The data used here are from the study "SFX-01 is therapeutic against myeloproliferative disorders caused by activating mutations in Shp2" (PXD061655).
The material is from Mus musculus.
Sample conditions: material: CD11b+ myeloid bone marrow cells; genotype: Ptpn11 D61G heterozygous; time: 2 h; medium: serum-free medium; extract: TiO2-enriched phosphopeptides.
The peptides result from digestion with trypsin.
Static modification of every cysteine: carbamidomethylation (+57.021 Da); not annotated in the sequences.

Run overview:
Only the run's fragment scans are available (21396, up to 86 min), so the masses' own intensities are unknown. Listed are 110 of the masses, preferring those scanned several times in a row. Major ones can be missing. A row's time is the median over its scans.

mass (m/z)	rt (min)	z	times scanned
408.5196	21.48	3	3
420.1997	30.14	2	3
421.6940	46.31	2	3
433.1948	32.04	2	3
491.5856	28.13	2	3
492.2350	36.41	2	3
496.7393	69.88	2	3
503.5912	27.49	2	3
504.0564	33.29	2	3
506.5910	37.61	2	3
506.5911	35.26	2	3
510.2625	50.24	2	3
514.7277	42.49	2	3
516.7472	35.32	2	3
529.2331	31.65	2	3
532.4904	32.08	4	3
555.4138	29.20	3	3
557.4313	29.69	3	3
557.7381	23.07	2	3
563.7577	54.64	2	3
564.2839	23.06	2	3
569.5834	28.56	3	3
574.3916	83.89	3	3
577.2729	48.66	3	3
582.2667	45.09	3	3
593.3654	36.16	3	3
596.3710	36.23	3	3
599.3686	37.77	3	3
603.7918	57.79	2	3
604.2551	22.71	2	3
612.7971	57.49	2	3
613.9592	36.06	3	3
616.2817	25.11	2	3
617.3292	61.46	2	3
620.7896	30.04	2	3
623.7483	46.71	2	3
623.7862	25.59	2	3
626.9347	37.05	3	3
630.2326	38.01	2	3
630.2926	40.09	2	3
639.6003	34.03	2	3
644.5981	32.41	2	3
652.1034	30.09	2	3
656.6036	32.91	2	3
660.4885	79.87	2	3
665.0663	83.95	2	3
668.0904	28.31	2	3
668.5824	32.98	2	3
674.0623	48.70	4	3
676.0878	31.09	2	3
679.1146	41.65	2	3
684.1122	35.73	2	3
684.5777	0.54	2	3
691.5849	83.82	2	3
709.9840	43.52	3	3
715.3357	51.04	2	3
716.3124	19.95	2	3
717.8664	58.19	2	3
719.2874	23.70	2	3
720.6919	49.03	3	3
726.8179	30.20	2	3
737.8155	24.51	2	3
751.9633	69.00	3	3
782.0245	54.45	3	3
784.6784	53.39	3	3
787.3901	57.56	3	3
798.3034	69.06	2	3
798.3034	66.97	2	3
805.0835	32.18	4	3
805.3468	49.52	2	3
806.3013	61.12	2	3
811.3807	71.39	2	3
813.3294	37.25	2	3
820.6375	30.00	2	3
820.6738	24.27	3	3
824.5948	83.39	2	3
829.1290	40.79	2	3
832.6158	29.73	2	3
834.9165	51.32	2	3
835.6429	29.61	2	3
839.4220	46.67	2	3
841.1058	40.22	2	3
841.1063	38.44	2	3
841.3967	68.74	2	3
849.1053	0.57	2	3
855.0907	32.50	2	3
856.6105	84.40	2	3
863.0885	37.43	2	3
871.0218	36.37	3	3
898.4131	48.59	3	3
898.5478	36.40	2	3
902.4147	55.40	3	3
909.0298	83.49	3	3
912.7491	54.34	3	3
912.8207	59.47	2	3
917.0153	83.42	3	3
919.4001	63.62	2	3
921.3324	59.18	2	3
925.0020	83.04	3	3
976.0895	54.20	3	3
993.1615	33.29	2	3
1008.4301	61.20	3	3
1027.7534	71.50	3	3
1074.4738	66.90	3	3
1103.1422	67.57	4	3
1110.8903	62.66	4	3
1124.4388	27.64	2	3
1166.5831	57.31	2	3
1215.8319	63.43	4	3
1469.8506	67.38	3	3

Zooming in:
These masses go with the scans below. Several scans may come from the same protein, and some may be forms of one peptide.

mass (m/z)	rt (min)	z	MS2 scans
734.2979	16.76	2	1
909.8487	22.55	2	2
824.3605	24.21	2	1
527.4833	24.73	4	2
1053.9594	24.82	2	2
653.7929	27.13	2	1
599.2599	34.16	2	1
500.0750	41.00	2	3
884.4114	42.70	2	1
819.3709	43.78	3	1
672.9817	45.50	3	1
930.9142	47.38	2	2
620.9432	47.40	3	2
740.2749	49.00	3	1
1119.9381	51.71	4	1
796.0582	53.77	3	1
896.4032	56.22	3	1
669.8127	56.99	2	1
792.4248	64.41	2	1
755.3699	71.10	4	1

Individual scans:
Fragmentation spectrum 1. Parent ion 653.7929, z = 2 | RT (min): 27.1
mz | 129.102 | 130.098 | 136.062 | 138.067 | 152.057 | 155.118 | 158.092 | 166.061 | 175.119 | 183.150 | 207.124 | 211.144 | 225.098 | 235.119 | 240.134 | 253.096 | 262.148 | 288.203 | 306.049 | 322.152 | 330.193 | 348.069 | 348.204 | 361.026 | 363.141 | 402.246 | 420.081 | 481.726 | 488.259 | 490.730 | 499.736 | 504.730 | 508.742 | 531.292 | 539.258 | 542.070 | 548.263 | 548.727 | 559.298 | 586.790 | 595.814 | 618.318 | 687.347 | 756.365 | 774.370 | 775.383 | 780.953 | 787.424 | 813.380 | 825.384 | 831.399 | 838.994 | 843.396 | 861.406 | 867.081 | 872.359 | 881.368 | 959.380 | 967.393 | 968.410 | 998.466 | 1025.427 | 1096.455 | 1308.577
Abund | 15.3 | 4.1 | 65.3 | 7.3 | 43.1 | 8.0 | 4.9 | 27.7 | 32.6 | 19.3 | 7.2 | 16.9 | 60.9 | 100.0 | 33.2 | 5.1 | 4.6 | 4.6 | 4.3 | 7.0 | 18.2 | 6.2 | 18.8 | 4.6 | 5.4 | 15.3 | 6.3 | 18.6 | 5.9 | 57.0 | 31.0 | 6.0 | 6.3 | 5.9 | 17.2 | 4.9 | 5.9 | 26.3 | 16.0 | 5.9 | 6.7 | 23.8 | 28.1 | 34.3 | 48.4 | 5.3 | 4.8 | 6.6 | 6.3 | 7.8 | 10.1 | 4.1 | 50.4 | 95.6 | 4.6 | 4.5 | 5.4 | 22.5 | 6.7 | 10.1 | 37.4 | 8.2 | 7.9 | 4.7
Interpretation: IPHSSS[Phospho]SENIR
Match confidence: 90%
Close rivals: IPHSS[Phospho]SSENIR - 5%
Protein: Protein phosphatase Slingshot homolog 2 (Ssh2, Q5SW75)
What each peak is, taking the likeliest candidate: 175.119 y1+, 288.203 y2+, 402.246 y3+, 531.292 y4+, 618.318 y5+, 872.359 y7+, 959.380 y8+, 1096.455 y9+, 548.727 y9++, 211.144 b2+, 348.204 b3+, 158.092 y1-NH3+, 687.347 y6-H3PO4+, 774.370 y7-H3PO4+, 861.406 y8-H3PO4+, 998.466 y9-H3PO4+, 499.736 y9-H3PO4++, 548.263 y10-H3PO4++, 330.193 b3-H2O+, 183.150 a2+, 322.152 internal PHS

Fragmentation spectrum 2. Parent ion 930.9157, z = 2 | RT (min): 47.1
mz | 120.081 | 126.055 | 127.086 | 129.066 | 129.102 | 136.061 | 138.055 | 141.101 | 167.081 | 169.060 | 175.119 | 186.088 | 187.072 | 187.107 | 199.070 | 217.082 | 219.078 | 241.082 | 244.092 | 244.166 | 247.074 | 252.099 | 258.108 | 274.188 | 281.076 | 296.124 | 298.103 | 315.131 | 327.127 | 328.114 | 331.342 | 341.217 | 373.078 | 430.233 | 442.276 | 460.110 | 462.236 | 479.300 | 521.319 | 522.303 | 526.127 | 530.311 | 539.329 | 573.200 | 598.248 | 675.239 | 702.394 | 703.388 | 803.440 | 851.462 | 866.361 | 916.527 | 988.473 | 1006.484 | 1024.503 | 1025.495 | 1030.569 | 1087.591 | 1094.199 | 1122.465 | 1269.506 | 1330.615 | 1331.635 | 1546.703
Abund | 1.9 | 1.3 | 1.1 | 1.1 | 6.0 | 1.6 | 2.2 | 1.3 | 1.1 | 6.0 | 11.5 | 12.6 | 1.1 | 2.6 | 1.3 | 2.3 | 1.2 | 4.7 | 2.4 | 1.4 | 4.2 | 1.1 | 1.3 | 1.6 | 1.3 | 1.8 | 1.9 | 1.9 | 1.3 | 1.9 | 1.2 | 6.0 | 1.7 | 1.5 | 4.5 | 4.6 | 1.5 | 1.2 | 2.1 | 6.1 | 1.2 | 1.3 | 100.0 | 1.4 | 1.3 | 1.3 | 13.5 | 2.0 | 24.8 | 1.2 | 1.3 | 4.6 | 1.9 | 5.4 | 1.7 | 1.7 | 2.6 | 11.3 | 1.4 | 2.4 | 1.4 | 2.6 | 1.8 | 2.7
Interpretation: GQESEY[Phospho]GNITYPPAVR
Match confidence: 90%
Close rivals: GQES[Phospho]EYGNITYPPAVR - 5%
Protein: Tyrosine-protein phosphatase non-receptor type 6 (Ptpn6, P29351)
What each peak is, taking the likeliest candidate: 175.119 y1+, 274.188 y2+, 442.276 y4+, 539.329 y5+, 702.394 y6+, 803.440 y7+, 916.527 y8+, 1030.569 y9+, 1087.591 y10+, 1330.615 y11+, 1546.703 y13+, 186.088 b2+, 315.131 b3+, 522.303 y5-NH3+, 169.060 b2-NH3+, 298.103 b3-NH3+, 199.070 internal ES-H2O, 217.082 internal ES, 258.108 internal QE, 373.078 internal EY[Phospho], 460.110 internal SEY[Phospho]

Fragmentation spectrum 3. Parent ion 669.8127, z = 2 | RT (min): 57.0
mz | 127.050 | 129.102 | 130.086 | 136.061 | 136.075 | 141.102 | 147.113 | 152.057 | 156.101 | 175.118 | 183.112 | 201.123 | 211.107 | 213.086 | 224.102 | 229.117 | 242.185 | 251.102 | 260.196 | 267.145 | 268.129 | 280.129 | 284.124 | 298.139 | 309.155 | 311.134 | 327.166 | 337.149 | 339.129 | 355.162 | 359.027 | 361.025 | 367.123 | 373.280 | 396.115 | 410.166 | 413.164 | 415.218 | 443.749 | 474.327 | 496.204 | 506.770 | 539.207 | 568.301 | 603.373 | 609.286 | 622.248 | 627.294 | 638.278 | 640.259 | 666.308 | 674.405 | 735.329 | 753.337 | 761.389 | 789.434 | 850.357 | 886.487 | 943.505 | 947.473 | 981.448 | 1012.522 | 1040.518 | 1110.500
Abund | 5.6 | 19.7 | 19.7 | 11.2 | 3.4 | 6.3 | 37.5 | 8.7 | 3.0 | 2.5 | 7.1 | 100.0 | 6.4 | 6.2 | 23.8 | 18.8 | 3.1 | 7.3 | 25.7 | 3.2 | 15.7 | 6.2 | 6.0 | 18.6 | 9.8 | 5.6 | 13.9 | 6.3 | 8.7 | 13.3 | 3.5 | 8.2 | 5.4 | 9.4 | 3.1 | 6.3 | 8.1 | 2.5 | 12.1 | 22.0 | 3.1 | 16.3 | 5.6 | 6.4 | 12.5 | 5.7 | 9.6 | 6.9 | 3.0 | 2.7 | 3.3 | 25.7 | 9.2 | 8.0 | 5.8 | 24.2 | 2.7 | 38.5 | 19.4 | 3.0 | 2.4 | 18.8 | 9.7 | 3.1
Interpretation: DLS[Phospho]GPDAETLLK
Match confidence: 99%
Close rivals: none found
Protein: Tyrosine-protein phosphatase non-receptor type 6 (Ptpn6, P29351)
What each peak is: 147.113 y1+, 260.196 y2+, 373.280 y3+, 474.327 y4+, 603.373 y5+, 674.405 y6+, 789.434 y7+, 886.487 y8+, 443.749 y8++, 943.505 y9+, 1110.500 y10+, 229.117 b2+, 396.115 b3+, 129.102 y1-H2O+, 130.086 y1-NH3+, 242.185 y2-H2O+, 1012.522 y10-H3PO4+, 506.770 y10-H3PO4++, 211.107 b2-H2O+, 298.139 b3-H3PO4+, 355.162 b4-H3PO4+, 638.278 b7-H3PO4+, 981.448 b10-H3PO4+, 201.123 a2+, 213.086 internal PD, 284.124 internal PDA, 413.164 internal PDAE, 415.218 internal AETL, 627.294 internal PDAETL

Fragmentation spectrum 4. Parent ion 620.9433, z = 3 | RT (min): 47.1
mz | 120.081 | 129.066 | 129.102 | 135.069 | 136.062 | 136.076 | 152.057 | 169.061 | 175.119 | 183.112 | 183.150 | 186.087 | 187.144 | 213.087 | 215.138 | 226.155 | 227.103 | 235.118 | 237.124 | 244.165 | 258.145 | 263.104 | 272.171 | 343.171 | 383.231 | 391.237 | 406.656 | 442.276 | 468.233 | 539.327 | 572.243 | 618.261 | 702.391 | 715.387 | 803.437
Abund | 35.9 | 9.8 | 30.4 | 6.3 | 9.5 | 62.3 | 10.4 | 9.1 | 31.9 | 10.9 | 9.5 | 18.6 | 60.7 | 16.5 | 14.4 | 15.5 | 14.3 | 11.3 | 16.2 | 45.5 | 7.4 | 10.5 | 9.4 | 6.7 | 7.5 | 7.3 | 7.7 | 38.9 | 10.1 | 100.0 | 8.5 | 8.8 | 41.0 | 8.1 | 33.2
The same neutral mass as scan 2, in a different charge state and at about the same time. A modification may sit on another residue here, which would move the fragments between the two sites. Shared peaks include that scan's b2+, y1+, y4+, y5+, y6+ and y7+.
Interpretation: GQES[Phospho]EYGNITYPPAVR
Match confidence: 60%
Close rivals: GQESEY[Phospho]GNITYPPAVR - 30%
Protein: Tyrosine-protein phosphatase non-receptor type 6 (Ptpn6, P29351)
What each peak is, taking the likeliest candidate: 175.119 y1+, 442.276 y4+, 539.327 y5+, 702.391 y6+, 803.437 y7+, 186.087 b2+, 169.061 b2-NH3+, 187.144 internal IT-CO, 215.138 internal IT, 136.076 Y immonium

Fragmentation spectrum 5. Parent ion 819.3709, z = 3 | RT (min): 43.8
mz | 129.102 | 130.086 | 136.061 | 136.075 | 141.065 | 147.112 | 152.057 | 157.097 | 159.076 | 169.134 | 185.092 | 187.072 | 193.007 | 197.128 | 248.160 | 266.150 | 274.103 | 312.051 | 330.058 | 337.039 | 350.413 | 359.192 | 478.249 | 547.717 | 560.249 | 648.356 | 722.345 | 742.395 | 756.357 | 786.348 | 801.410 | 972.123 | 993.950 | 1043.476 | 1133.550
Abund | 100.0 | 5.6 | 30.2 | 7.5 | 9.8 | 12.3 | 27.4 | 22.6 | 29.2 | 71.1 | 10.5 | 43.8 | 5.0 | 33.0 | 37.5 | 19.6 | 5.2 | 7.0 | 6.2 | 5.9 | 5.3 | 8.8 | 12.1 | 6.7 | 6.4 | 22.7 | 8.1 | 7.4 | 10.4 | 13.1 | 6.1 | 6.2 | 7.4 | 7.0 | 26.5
Interpretation: GESPVTADVSRGS[Phospho]PECVGLTETK
Match confidence: 75%
Close rivals: GESPVTADVS[Phospho]RGSPECVGLTETK - 15%; other - 10%
Protein: Stromal interaction molecule 2 (Stim2, P83093)
What each peak is, taking the likeliest candidate: 147.112 y1+, 248.160 y2+, 478.249 y4+, 648.356 y6+, 1133.550 y10+, 993.950 y18++, 1043.476 y19++, 187.072 b2+, 274.103 b3+, 129.102 y1-H2O+, 130.086 y1-NH3+, 359.192 y3-H2O+, 159.076 a2+

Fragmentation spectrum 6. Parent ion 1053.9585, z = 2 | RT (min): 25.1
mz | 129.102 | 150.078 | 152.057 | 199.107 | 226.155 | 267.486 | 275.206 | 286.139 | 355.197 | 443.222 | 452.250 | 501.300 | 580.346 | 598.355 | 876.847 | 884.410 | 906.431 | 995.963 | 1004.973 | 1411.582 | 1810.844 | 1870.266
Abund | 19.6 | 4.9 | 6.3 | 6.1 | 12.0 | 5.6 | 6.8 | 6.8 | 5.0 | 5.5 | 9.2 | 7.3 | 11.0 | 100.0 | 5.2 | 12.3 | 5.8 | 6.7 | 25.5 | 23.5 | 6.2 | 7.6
Interpretation: TPSPKEEDEEAES[Phospho]PPEKK
Match confidence: 90%
Close rivals: none found
Protein: Nuclear ubiquitous casein and cyclin-dependent kinase substrate 1 (Nucks1, Q80XU3)
What each peak is: 275.206 y2+, 501.300 y4+, 598.355 y5+, 199.107 b2+, 286.139 b3+, 884.410 b8+, 129.102 y1-H2O+, 580.346 y5-H2O+, 1810.844 y16-H3PO4+, 1411.582 b13-H3PO4+, 1004.973 precursor-H3PO4++, 226.155 internal PK, 355.197 internal PKE, 452.250 internal PPEK

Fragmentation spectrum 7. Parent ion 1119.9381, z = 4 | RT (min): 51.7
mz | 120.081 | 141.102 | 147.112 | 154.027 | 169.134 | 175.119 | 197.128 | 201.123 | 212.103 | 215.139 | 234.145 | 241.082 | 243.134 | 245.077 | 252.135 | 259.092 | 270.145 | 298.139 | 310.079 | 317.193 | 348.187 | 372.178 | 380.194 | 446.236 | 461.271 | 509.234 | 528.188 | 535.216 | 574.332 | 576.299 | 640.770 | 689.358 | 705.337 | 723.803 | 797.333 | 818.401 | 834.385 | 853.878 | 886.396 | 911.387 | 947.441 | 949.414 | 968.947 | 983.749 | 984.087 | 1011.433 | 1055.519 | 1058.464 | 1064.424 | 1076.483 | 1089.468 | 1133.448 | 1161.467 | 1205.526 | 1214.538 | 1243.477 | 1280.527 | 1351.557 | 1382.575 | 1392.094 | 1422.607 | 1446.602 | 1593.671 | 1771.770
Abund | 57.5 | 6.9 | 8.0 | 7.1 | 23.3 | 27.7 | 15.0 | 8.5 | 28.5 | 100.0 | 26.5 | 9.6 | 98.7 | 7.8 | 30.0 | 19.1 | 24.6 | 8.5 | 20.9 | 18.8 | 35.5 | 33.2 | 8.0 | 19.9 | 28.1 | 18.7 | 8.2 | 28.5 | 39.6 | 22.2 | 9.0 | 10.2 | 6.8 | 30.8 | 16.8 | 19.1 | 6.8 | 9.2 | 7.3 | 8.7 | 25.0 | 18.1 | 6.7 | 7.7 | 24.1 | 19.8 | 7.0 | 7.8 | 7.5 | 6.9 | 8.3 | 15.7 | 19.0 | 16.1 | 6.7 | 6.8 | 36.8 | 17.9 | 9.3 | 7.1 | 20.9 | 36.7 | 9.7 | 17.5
Interpretation: IEEPVSM[Oxidation]EMDNHLSDKDESCYDNAEAAFS[Phospho]DDEEDLNSK picked at isotope +2
Match confidence: 45%
Close rivals: IEEPVSMEM[Oxidation]DNHLSDKDESCYDNAEAAFS[Phospho]DDEEDLNSK picked at isotope +2 - 35%; other - 20%
Protein: Integrator complex subunit 3 (Ints3, Q7TPD0)
What each peak is, taking the likeliest candidate: 147.112 y1+, 234.145 y2+, 348.187 y3+, 461.271 y4+, 576.299 y5+, 705.337 y6+, 834.385 y7+, 949.414 y8+, 1064.424 y9+, 243.134 b2+, 372.178 b3+, 1133.448 y10-H3PO4+, 1280.527 y11-H3PO4+, 640.770 y11-H3PO4++, 1351.557 y12-H3PO4+, 1422.607 y13-H3PO4+, 215.139 a2+, 169.134 internal PV-CO, 197.128 internal PV, 201.123 internal LS, 241.082 internal EE-H2O, 245.077 internal DE, 259.092 internal EE, 120.081 F immonium

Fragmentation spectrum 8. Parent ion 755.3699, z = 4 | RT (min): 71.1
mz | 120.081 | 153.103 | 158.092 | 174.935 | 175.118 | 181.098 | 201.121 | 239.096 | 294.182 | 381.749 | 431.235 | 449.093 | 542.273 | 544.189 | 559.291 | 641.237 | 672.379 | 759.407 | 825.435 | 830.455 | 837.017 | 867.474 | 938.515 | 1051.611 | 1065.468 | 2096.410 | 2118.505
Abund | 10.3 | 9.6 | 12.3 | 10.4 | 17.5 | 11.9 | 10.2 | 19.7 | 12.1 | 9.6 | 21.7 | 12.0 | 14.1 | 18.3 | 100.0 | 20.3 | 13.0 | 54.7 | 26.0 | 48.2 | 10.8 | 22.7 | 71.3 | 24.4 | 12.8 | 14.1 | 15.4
Interpretation: LPLTEAELALIAT[Phospho]PPEDSDMASLQQQR picked at isotope +1
Match confidence: 60%
Close rivals: LPLTEAELALIATPPEDS[Phospho]DMASLQQQR picked at isotope +1 - 25%
Protein: Perilipin-3 (Plin3, Q9DBG5)
What each peak is, taking the likeliest candidate: 175.118 y1+, 431.235 y3+, 559.291 y4+, 672.379 y5+, 759.407 y6+, 830.455 y7+, 867.474 b8+, 938.515 b9+, 1051.611 b10+, 158.092 y1-NH3+, 542.273 y4-NH3+, 201.121 internal SL, 544.189 internal PEDSD, 641.237 internal PPEDSD

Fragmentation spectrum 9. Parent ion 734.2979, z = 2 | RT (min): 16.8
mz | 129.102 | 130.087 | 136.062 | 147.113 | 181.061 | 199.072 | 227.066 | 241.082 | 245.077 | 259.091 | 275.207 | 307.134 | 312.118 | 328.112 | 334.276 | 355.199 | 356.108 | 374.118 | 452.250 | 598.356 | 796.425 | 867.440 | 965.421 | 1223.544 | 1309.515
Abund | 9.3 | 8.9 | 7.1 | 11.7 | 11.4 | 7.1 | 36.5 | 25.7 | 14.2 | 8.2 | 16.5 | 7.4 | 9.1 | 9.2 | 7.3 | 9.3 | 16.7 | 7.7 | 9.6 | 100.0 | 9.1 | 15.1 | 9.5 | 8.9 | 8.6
Interpretation: EDEEAES[Phospho]PPEKK
Match confidence: 99%
Close rivals: none found
Protein: Nuclear ubiquitous casein and cyclin-dependent kinase substrate 1 (Nucks1, Q80XU3)
What each peak is: 147.113 y1+, 275.207 y2+, 598.356 y5+, 245.077 b2+, 374.118 b3+, 129.102 y1-H2O+, 130.087 y1-NH3+, 796.425 y7-H3PO4+, 227.066 b2-H2O+, 356.108 b3-H2O+, 241.082 internal EE-H2O, 259.091 internal EE, 355.199 internal PEK, 452.250 internal PPEK

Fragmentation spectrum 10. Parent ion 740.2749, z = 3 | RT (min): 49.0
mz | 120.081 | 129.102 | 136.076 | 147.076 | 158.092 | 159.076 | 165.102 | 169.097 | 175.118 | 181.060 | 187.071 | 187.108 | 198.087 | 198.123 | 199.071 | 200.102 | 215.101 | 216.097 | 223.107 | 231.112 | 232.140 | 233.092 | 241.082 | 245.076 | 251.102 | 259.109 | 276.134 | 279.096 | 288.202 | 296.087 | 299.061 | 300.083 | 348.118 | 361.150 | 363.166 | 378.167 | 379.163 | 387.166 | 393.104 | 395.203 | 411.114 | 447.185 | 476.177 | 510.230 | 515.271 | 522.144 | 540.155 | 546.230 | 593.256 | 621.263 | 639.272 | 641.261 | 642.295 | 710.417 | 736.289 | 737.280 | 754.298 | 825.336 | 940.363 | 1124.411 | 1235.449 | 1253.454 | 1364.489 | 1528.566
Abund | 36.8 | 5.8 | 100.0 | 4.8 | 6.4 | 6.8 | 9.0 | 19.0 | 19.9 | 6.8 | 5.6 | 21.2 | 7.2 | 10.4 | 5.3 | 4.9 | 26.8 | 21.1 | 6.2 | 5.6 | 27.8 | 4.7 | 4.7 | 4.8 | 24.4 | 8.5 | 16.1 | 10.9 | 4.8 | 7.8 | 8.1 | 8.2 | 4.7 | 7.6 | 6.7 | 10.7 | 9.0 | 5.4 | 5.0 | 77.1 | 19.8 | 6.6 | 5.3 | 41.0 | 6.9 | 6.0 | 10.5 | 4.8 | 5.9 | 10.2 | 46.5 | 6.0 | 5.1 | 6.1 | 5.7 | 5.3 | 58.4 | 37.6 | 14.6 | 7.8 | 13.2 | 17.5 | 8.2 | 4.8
Interpretation: VDYSQFQES[Phospho]DDADEDYGR
Match confidence: 99%
Close rivals: none found
Protein: Nuclear ubiquitous casein and cyclin-dependent kinase substrate 1 (Nucks1, Q80XU3)
What each peak is: 175.118 y1+, 232.140 y2+, 395.203 y3+, 510.230 y4+, 639.272 y5+, 754.298 y6+, 825.336 y7+, 940.363 y8+, 215.101 b2+, 378.167 b3+, 593.256 b5+, 158.092 y1-NH3+, 621.263 y5-H2O+, 736.289 y6-H2O+, 737.280 y6-NH3+, 1124.411 y10-H3PO4+, 1253.454 y11-H3PO4+, 1528.566 y13-H3PO4+, 447.185 b4-H2O+, 187.108 a2+, 159.076 internal DA-CO, 187.071 internal DA, 198.087 internal SQ-H2O, 216.097 internal SQ, 223.107 internal YS-CO, 233.092 internal YS-H2O, 245.076 internal DE, 251.102 internal YS, 276.134 internal QF, 279.096 internal DY, 361.150 internal YSQ-H2O, 363.166 internal SQF, 379.163 internal YSQ, 120.081 F immonium, 136.076 Y immonium

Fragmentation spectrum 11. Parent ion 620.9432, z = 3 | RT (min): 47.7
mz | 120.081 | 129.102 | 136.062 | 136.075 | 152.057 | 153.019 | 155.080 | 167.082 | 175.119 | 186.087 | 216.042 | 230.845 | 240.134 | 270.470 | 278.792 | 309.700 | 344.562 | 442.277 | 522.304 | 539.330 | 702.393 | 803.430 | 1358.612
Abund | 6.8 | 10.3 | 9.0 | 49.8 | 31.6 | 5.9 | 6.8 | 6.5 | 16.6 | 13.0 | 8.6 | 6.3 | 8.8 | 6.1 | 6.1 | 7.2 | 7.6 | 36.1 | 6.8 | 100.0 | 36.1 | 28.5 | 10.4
Same neutral mass as scan 2, in a different charge state. A modification may sit on another residue here, which would move the fragments between the two sites. Shared peaks include scan 2's b2+, y1+, y4+, y5+ and y6+.
Interpretation: GQES[Phospho]EYGNITYPPAVR
Match confidence: 65%
Close rivals: GQESEY[Phospho]GNITYPPAVR - 25%
Protein: Tyrosine-protein phosphatase non-receptor type 6 (Ptpn6, P29351)
What each peak is, taking the likeliest candidate: 175.119 y1+, 442.277 y4+, 539.330 y5+, 702.393 y6+, 186.087 b2+, 522.304 y5-NH3+, 136.075 Y immonium

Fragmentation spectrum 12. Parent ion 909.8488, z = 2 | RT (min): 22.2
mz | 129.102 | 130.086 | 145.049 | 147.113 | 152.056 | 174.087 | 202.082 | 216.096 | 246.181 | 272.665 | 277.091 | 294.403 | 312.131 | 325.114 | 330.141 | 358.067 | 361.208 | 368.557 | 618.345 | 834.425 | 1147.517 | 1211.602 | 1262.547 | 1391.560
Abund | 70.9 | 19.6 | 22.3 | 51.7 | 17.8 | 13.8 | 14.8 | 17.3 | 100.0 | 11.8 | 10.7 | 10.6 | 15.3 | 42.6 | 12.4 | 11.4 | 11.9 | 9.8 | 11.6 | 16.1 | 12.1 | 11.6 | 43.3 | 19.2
Interpretation: NSQEDS[Phospho]EDSEEKDVK
Match confidence: 95%
Close rivals: NSQEDSEDS[Phospho]EEKDVK - 5%
Protein: Nuclear ubiquitous casein and cyclin-dependent kinase substrate 1 (Nucks1, Q80XU3)
What each peak is, taking the likeliest candidate: 147.113 y1+, 246.181 y2+, 361.208 y3+, 618.345 y5+, 834.425 y7+, 202.082 b2+, 330.141 b3+, 129.102 y1-H2O+, 130.086 y1-NH3+, 1147.517 y10-H3PO4+, 1262.547 y11-H3PO4+, 312.131 b3-H2O+, 174.087 a2+, 216.096 internal SQ

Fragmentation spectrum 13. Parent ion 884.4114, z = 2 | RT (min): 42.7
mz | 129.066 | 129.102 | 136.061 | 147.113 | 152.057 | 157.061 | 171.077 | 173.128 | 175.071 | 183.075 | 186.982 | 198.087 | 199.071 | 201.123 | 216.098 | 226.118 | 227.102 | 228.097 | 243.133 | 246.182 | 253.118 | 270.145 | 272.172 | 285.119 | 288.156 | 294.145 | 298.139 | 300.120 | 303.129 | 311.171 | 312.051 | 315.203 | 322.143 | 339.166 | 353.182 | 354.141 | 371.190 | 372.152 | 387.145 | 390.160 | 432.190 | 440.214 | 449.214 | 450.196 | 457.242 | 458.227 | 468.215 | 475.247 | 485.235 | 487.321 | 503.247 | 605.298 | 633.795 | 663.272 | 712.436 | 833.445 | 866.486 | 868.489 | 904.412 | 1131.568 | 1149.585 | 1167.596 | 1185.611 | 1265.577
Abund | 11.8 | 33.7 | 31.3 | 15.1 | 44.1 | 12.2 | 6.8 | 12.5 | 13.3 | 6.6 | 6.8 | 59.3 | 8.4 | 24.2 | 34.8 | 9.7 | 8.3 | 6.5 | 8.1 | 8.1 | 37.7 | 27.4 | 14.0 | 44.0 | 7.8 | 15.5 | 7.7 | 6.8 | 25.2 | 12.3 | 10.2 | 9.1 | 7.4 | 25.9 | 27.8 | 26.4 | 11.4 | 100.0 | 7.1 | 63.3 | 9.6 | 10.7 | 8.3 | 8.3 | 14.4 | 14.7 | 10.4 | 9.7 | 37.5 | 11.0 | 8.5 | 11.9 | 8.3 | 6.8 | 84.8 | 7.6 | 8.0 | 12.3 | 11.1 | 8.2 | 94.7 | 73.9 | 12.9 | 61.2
Interpretation: SSQSLPSDSS[Phospho]PQLQVK
Match confidence: 70%
Close rivals: SSQSLPSDS[Phospho]SPQLQVK - 25%
Protein: Synaptojanin-1 (Synj1, D3Z656)
What each peak is, taking the likeliest candidate: 147.113 y1+, 246.182 y2+, 487.321 y4+, 712.436 y6+, 1265.577 y11+, 175.071 b2+, 303.129 b3+, 390.160 b4+, 503.247 b5+, 129.102 y1-H2O+, 868.489 y8-H3PO4+, 1167.596 y11-H3PO4+, 157.061 b2-H2O+, 285.119 b3-H2O+, 372.152 b4-H2O+, 485.235 b5-H2O+, 475.247 a5+, 173.128 internal SL-CO, 198.087 internal SQ-H2O, 201.123 internal SL, 216.098 internal SQ, 226.118 internal PQ, 300.120 internal PSD

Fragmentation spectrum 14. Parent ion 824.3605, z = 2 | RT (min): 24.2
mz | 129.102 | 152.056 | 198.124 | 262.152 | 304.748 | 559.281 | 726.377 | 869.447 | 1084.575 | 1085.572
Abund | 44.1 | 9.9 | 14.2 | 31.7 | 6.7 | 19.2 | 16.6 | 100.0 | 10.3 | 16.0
Interpretation: S[Phospho]TS[Phospho]KSKPNVPAESR
Match confidence: 50%
Close rivals: S[Phospho]T[Phospho]SKSKPNVPAESR - 20%; ST[Phospho]S[Phospho]KSKPNVPAESR - 15%; other - 15%
Protein: Serine/arginine-rich splicing factor 4 (Srsf4, Q8VE97)
What each peak is, taking the likeliest candidate: 262.152 y2+, 559.281 y5+, 869.447 y8+, 1084.575 y10+

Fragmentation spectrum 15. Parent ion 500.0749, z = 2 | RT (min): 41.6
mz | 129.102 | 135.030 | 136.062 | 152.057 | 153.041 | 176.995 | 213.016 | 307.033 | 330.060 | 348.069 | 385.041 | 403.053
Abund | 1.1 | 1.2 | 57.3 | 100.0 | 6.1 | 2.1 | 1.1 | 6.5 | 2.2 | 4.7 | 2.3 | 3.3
Interpretation: unknown

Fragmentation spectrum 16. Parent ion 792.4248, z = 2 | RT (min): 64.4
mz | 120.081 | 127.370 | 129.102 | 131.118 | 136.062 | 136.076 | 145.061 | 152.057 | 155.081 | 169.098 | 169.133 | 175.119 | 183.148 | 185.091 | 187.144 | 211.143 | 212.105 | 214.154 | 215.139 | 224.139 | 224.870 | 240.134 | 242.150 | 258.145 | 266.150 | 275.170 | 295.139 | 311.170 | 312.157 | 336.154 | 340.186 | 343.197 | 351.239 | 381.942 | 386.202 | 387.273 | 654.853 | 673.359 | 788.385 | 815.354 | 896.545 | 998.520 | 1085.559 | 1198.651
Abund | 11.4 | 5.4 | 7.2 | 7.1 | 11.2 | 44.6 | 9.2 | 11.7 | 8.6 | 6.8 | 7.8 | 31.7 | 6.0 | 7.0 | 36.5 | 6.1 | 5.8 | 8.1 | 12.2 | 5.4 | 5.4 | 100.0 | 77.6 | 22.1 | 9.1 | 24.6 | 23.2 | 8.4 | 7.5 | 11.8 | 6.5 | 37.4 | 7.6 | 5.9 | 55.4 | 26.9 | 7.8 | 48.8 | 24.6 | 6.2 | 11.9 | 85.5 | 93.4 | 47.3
Interpretation: [Carbamyl]-TLQISPLDNGDLVR
Match confidence: 90%
Close rivals: none found
Protein: Tyrosine-protein phosphatase non-receptor type 6 (Ptpn6, P29351)
What each peak is: 175.119 y1+, 387.273 y3+, 673.359 y6+, 788.385 y7+, 998.520 y9+, 1085.559 y10+, 1198.651 y11+, 145.061 b1+, 258.145 b2+, 386.202 b3+, 654.853 y12-H2O++, 240.134 b2-H2O+, 183.148 internal PL-CO, 185.091 internal SP, 211.143 internal PL, 214.154 internal LQ-CO, 242.150 internal LQ

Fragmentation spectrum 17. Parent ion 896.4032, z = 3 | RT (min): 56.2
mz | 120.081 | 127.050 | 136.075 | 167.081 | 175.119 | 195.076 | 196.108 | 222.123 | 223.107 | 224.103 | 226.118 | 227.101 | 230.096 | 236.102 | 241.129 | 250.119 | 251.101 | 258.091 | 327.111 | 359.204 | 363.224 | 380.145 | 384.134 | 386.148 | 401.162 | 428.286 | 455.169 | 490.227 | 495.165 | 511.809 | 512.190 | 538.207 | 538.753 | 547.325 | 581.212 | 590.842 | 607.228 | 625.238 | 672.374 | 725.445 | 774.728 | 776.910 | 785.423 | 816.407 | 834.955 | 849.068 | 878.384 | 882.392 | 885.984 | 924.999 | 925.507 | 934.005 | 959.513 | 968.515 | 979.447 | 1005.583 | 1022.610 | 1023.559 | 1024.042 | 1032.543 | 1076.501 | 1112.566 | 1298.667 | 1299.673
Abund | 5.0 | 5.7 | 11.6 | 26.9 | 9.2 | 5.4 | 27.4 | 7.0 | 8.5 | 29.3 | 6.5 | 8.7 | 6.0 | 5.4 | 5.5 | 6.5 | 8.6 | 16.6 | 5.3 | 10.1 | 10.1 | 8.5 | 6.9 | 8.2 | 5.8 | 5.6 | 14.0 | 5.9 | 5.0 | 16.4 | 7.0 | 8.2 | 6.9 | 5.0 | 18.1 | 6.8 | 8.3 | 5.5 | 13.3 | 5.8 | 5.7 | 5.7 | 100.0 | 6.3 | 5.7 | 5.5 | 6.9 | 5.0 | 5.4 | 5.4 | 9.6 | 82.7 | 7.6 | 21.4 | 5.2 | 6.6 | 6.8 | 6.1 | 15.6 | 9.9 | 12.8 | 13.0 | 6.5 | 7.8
Interpretation: TS[Phospho]PCQS[Phospho]PTVPEYSAPSLPIRPSR
Match confidence: 85%
Close rivals: T[Phospho]SPCQS[Phospho]PTVPEYSAPSLPIRPSR - 15%
Protein: Synaptojanin-1 (Synj1, D3Z656)
What each peak is, taking the likeliest candidate: 175.119 y1+, 359.204 y3+, 725.445 y6+, 363.224 y6++, 1022.610 y9+, 511.809 y9++, 547.325 y10++, 590.842 y11++, 672.374 y12++, 785.423 y14++, 834.955 y15++, 934.005 y17++, 1005.583 y9-NH3+, 776.910 y14-NH3++, 924.999 y17-H2O++, 968.515 y18-H3PO4++, 1032.543 y19-H3PO4++, 1112.566 y20-H3PO4++, 223.107 internal YS-CO, 227.101 internal PE, 230.096 internal PC-CO, 251.101 internal YS, 258.091 internal PC, 380.145 internal EYS, 386.148 internal PCQ, 136.075 Y immonium, 925.507 y17-H2O++ iso1

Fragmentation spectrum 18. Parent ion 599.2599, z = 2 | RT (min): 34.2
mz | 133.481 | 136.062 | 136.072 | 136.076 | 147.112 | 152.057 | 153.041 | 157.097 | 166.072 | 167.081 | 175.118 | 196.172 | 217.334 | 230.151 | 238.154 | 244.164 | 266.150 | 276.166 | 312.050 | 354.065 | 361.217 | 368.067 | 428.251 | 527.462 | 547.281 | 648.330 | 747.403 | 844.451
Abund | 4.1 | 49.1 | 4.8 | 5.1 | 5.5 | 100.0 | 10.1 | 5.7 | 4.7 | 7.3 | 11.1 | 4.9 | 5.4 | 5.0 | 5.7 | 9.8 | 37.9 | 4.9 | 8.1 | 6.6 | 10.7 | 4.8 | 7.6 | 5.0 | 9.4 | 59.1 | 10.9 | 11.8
Interpretation: GES[Phospho]PVTADVSR
Match confidence: 99%
Close rivals: none found
Protein: Stromal interaction molecule 2 (Stim2, P83093)
What each peak is: 175.118 y1+, 361.217 y3+, 547.281 y5+, 648.330 y6+, 747.403 y7+, 844.451 y8+, 354.065 b3+

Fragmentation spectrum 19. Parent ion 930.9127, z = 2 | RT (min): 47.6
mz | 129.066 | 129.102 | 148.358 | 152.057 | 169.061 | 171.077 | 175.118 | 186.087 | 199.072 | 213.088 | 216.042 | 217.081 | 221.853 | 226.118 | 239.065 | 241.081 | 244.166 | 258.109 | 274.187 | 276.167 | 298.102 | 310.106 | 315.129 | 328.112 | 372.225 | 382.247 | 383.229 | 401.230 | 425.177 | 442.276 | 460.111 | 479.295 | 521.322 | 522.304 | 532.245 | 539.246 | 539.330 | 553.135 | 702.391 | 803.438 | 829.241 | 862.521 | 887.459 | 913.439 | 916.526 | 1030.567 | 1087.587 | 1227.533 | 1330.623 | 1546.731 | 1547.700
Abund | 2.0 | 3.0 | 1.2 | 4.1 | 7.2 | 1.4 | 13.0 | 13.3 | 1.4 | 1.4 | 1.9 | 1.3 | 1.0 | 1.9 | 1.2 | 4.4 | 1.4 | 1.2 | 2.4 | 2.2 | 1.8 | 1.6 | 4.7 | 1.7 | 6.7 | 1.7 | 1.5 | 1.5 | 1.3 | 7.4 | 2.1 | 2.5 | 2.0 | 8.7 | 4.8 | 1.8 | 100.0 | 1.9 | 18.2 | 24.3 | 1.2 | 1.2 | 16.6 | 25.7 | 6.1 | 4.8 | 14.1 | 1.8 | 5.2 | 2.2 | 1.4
Same precursor as scan 2. The peaks in common include that scan's y4+, y5+, y6+, y7+, y8+, y9+, y10+ and y11+.
Interpretation: GQESEY[Phospho]GNITYPPAVR
Match confidence: 85%
Close rivals: GQES[Phospho]EYGNITYPPAVR - 15%
Protein: Tyrosine-protein phosphatase non-receptor type 6 (Ptpn6, P29351)
What each peak is, taking the likeliest candidate: 175.118 y1+, 274.187 y2+, 442.276 y4+, 539.330 y5+, 702.391 y6+, 803.438 y7+, 916.526 y8+, 1030.567 y9+, 1087.587 y10+, 1330.623 y11+, 186.087 b2+, 315.129 b3+, 522.304 y5-NH3+, 169.061 b2-NH3+, 298.102 b3-NH3+, 199.072 internal ES-H2O, 217.081 internal ES, 258.109 internal QE, 460.111 internal SEY[Phospho], 216.042 Y(ph) immonium

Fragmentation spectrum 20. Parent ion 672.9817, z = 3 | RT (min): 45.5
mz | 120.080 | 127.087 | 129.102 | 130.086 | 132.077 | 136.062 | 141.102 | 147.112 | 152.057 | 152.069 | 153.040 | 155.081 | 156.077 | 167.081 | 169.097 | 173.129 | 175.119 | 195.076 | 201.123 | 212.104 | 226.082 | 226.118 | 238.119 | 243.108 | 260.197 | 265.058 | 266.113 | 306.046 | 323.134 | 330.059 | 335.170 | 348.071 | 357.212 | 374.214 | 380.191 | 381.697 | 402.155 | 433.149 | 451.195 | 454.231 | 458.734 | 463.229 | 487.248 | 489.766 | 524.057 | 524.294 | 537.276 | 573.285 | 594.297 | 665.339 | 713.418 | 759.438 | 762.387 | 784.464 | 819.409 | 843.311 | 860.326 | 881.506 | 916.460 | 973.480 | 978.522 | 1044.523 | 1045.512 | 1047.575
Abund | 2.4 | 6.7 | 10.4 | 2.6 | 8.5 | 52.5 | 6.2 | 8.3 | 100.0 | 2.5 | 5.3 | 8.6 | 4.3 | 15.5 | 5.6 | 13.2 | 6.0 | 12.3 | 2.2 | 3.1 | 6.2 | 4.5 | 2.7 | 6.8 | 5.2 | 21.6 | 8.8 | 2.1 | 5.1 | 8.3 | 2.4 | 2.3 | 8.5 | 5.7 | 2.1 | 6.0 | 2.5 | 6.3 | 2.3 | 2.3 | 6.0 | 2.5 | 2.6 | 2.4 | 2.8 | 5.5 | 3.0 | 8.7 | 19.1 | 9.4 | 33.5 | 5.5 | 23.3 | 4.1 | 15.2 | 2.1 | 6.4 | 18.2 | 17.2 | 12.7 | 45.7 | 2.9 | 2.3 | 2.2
Interpretation: NQPS[Phospho]PQAGLAGPGPAGYGAAR
Match confidence: 99%
Close rivals: none found
Protein: Synaptojanin-1 (Synj1, D3Z656)
What each peak is: 175.119 y1+, 374.214 y4+, 537.276 y5+, 594.297 y6+, 665.339 y7+, 762.387 y8+, 381.697 y8++, 819.409 y9+, 916.460 y10+, 458.734 y10++, 973.480 y11+, 487.248 y11++, 1044.523 y12+, 243.108 b2+, 860.326 b8+, 226.082 b2-NH3+, 323.134 b3-NH3+, 212.104 internal GPG, 226.118 internal AGP, 380.191 internal PGPAG

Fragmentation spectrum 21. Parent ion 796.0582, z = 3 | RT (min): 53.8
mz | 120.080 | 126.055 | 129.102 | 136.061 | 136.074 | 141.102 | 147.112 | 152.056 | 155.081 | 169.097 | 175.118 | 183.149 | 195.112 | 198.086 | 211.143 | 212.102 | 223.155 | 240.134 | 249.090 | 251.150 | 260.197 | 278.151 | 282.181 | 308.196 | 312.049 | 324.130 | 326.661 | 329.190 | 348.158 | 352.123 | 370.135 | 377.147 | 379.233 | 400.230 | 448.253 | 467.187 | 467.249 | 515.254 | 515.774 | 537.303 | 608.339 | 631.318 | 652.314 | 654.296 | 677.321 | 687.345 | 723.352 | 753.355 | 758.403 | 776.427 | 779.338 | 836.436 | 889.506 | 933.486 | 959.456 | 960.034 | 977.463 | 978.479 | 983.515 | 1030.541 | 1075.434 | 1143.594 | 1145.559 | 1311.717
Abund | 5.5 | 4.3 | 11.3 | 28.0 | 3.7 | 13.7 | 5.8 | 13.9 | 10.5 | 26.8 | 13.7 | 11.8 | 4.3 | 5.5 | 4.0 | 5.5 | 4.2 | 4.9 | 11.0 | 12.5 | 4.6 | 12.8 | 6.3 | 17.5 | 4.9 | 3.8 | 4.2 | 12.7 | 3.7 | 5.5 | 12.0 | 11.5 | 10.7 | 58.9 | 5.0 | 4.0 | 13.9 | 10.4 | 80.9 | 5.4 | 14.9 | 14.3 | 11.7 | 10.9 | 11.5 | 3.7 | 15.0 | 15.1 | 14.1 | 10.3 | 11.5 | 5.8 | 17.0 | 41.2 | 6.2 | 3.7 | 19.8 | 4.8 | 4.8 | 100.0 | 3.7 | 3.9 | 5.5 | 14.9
Interpretation: GDGGT[Phospho]PPIGTAAPALPPLAHDAPGR
Match confidence: 98%
Close rivals: none found
Protein: Histone-lysine N-methyltransferase EHMT2 (Ehmt2, Q9Z148)
What each peak is: 175.118 y1+, 329.190 y3+, 400.230 y4+, 515.254 y5+, 652.314 y6+, 326.661 y6++, 723.352 y7+, 836.436 y8+, 933.486 y9+, 467.249 y9++, 1030.541 y10+, 515.774 y10++, 1311.717 y13+, 960.034 y20++, 1075.434 b12+, 370.135 b5-H3PO4+, 467.187 b6-H3PO4+, 677.321 b8-H3PO4+, 977.463 b12-H3PO4+, 1145.559 b14-H3PO4+, 141.102 internal AP-CO, 155.081 internal PG, 169.097 internal AP, 183.149 internal PI-CO, 195.112 internal PP, 211.143 internal PI, 240.134 internal AAP, 282.181 internal PAL, 308.196 internal PPI, 324.130 internal AHD, 379.233 internal PALP, 537.303 internal PPIGTA, 631.318 internal PPLAHD

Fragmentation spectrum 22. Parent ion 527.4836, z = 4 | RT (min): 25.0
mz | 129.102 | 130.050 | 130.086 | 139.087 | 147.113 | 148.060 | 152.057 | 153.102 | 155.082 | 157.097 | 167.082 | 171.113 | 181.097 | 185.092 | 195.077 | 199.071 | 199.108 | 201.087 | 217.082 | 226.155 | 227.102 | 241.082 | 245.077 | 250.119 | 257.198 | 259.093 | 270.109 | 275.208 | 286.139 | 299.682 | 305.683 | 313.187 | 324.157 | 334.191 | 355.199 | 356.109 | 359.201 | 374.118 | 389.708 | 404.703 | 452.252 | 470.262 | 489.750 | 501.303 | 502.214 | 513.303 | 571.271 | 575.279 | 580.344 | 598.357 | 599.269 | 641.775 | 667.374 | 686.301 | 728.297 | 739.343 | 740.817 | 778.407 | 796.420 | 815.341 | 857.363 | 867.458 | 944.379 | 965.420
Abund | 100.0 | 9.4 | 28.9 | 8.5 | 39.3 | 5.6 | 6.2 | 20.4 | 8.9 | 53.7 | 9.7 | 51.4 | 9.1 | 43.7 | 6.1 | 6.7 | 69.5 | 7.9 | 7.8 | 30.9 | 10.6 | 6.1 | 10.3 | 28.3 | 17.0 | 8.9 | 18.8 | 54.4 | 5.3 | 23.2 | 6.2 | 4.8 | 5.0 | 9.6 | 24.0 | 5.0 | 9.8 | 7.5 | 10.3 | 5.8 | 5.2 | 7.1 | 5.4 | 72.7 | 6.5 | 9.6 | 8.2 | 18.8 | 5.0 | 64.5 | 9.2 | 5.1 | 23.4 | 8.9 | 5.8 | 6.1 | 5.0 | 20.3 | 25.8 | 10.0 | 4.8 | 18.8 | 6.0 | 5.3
The same neutral mass as scan 6, at another charge and at about the same time. Shared peaks include scan 6's b2+, b3+, y2+, y4+ and y5+.
Interpretation: TPSPKEEDEEAES[Phospho]PPEKK
Match confidence: 99%
Close rivals: none found
Protein: Nuclear ubiquitous casein and cyclin-dependent kinase substrate 1 (Nucks1, Q80XU3)
What each peak is: 147.113 y1+, 275.208 y2+, 501.303 y4+, 598.357 y5+, 299.682 y5++, 199.108 b2+, 286.139 b3+, 129.102 y1-H2O+, 130.086 y1-NH3+, 257.198 y2-H2O+, 580.344 y5-H2O+, 667.374 y6-H3PO4+, 334.191 y6-H3PO4++, 796.420 y7-H3PO4+, 867.458 y8-H3PO4+, 181.097 b2-H2O+, 171.113 a2+, 157.097 internal PS-CO, 167.082 internal PS-H2O, 185.092 internal PS, 201.087 internal EA, 217.082 internal ED-CO, 226.155 internal PK, 227.102 internal PE, 241.082 internal EE-H2O, 245.077 internal ED, 259.093 internal EE, 313.187 internal SPK, 324.157 internal PPE, 355.199 internal PKE, 356.109 internal EED-H2O, 374.118 internal EED, 452.252 internal PPEK, 502.214 internal KEED, 599.269 internal PKEED

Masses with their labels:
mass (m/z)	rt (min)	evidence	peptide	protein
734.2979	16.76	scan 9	EDEEAES[Phospho]PPEKK	Nucks1
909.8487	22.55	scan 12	NSQEDS[Phospho]EDSEEKDVK (site uncertain)	Nucks1
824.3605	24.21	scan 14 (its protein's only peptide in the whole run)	S[Phospho]TS[Phospho]KSKPNVPAESR (site uncertain)	Srsf4 (rests on one peptide)
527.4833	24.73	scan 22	TPSPKEEDEEAES[Phospho]PPEKK	Nucks1
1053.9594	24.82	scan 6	TPSPKEEDEEAES[Phospho]PPEKK	Nucks1
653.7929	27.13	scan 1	IPHSSS[Phospho]SENIR (site uncertain)	Ssh2
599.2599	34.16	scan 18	GES[Phospho]PVTADVSR	Stim2
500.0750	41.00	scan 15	not assigned	-
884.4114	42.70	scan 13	SSQSLPSDSS[Phospho]PQLQVK (site uncertain)	Synj1
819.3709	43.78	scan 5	GESPVTADVSRGS[Phospho]PECVGLTETK (site uncertain)	Stim2
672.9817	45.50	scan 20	NQPS[Phospho]PQAGLAGPGPAGYGAAR	Synj1
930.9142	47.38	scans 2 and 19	GQESEY[Phospho]GNITYPPAVR (site uncertain)	Ptpn6
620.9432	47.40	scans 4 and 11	GQES[Phospho]EYGNITYPPAVR (site uncertain)	Ptpn6
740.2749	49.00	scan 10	VDYSQFQES[Phospho]DDADEDYGR	Nucks1
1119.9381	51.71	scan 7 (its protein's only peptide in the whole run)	IEEPVSM[Oxidation]EMDNHLSDKDESCYDNAEAAFS[Phospho]DDEEDLNSK picked at isotope +2 (site uncertain)	Ints3 (rests on one peptide)
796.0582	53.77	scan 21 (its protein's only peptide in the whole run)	GDGGT[Phospho]PPIGTAAPALPPLAHDAPGR	Ehmt2 (rests on one peptide)
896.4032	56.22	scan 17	TS[Phospho]PCQS[Phospho]PTVPEYSAPSLPIRPSR (site uncertain)	Synj1
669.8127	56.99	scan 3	DLS[Phospho]GPDAETLLK	Ptpn6
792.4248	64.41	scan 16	[Carbamyl]-TLQISPLDNGDLVR	Ptpn6
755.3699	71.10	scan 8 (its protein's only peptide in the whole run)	LPLTEAELALIAT[Phospho]PPEDSDMASLQQQR picked at isotope +1 (site uncertain)	Plin3 (rests on one peptide)

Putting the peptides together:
- Scans 2, 3, 4, 11, 16 and 19: 3 peptides of Tyrosine-protein phosphatase non-receptor type 6 (Ptpn6, P29351). These scans cover residues 8-19, 394-407 and 531-546 of its 595 residues.
- Scans 5 and 18: 2 peptides of Stromal interaction molecule 2 (Stim2, P83093). These scans cover residues 638-660 of its 746 residues.
- Scans 6, 9, 10, 12 and 22: 4 peptides of Nuclear ubiquitous casein and cyclin-dependent kinase substrate 1 (Nucks1, Q80XU3). These scans cover residues 11-28, 53-67 and 202-219 of its 234 residues.
- Scans 13, 17 and 20: 3 peptides of Synaptojanin-1 (Synj1, D3Z656). These scans cover residues 1088-1110, 1212-1232 and 1330-1345 of its 1607 residues.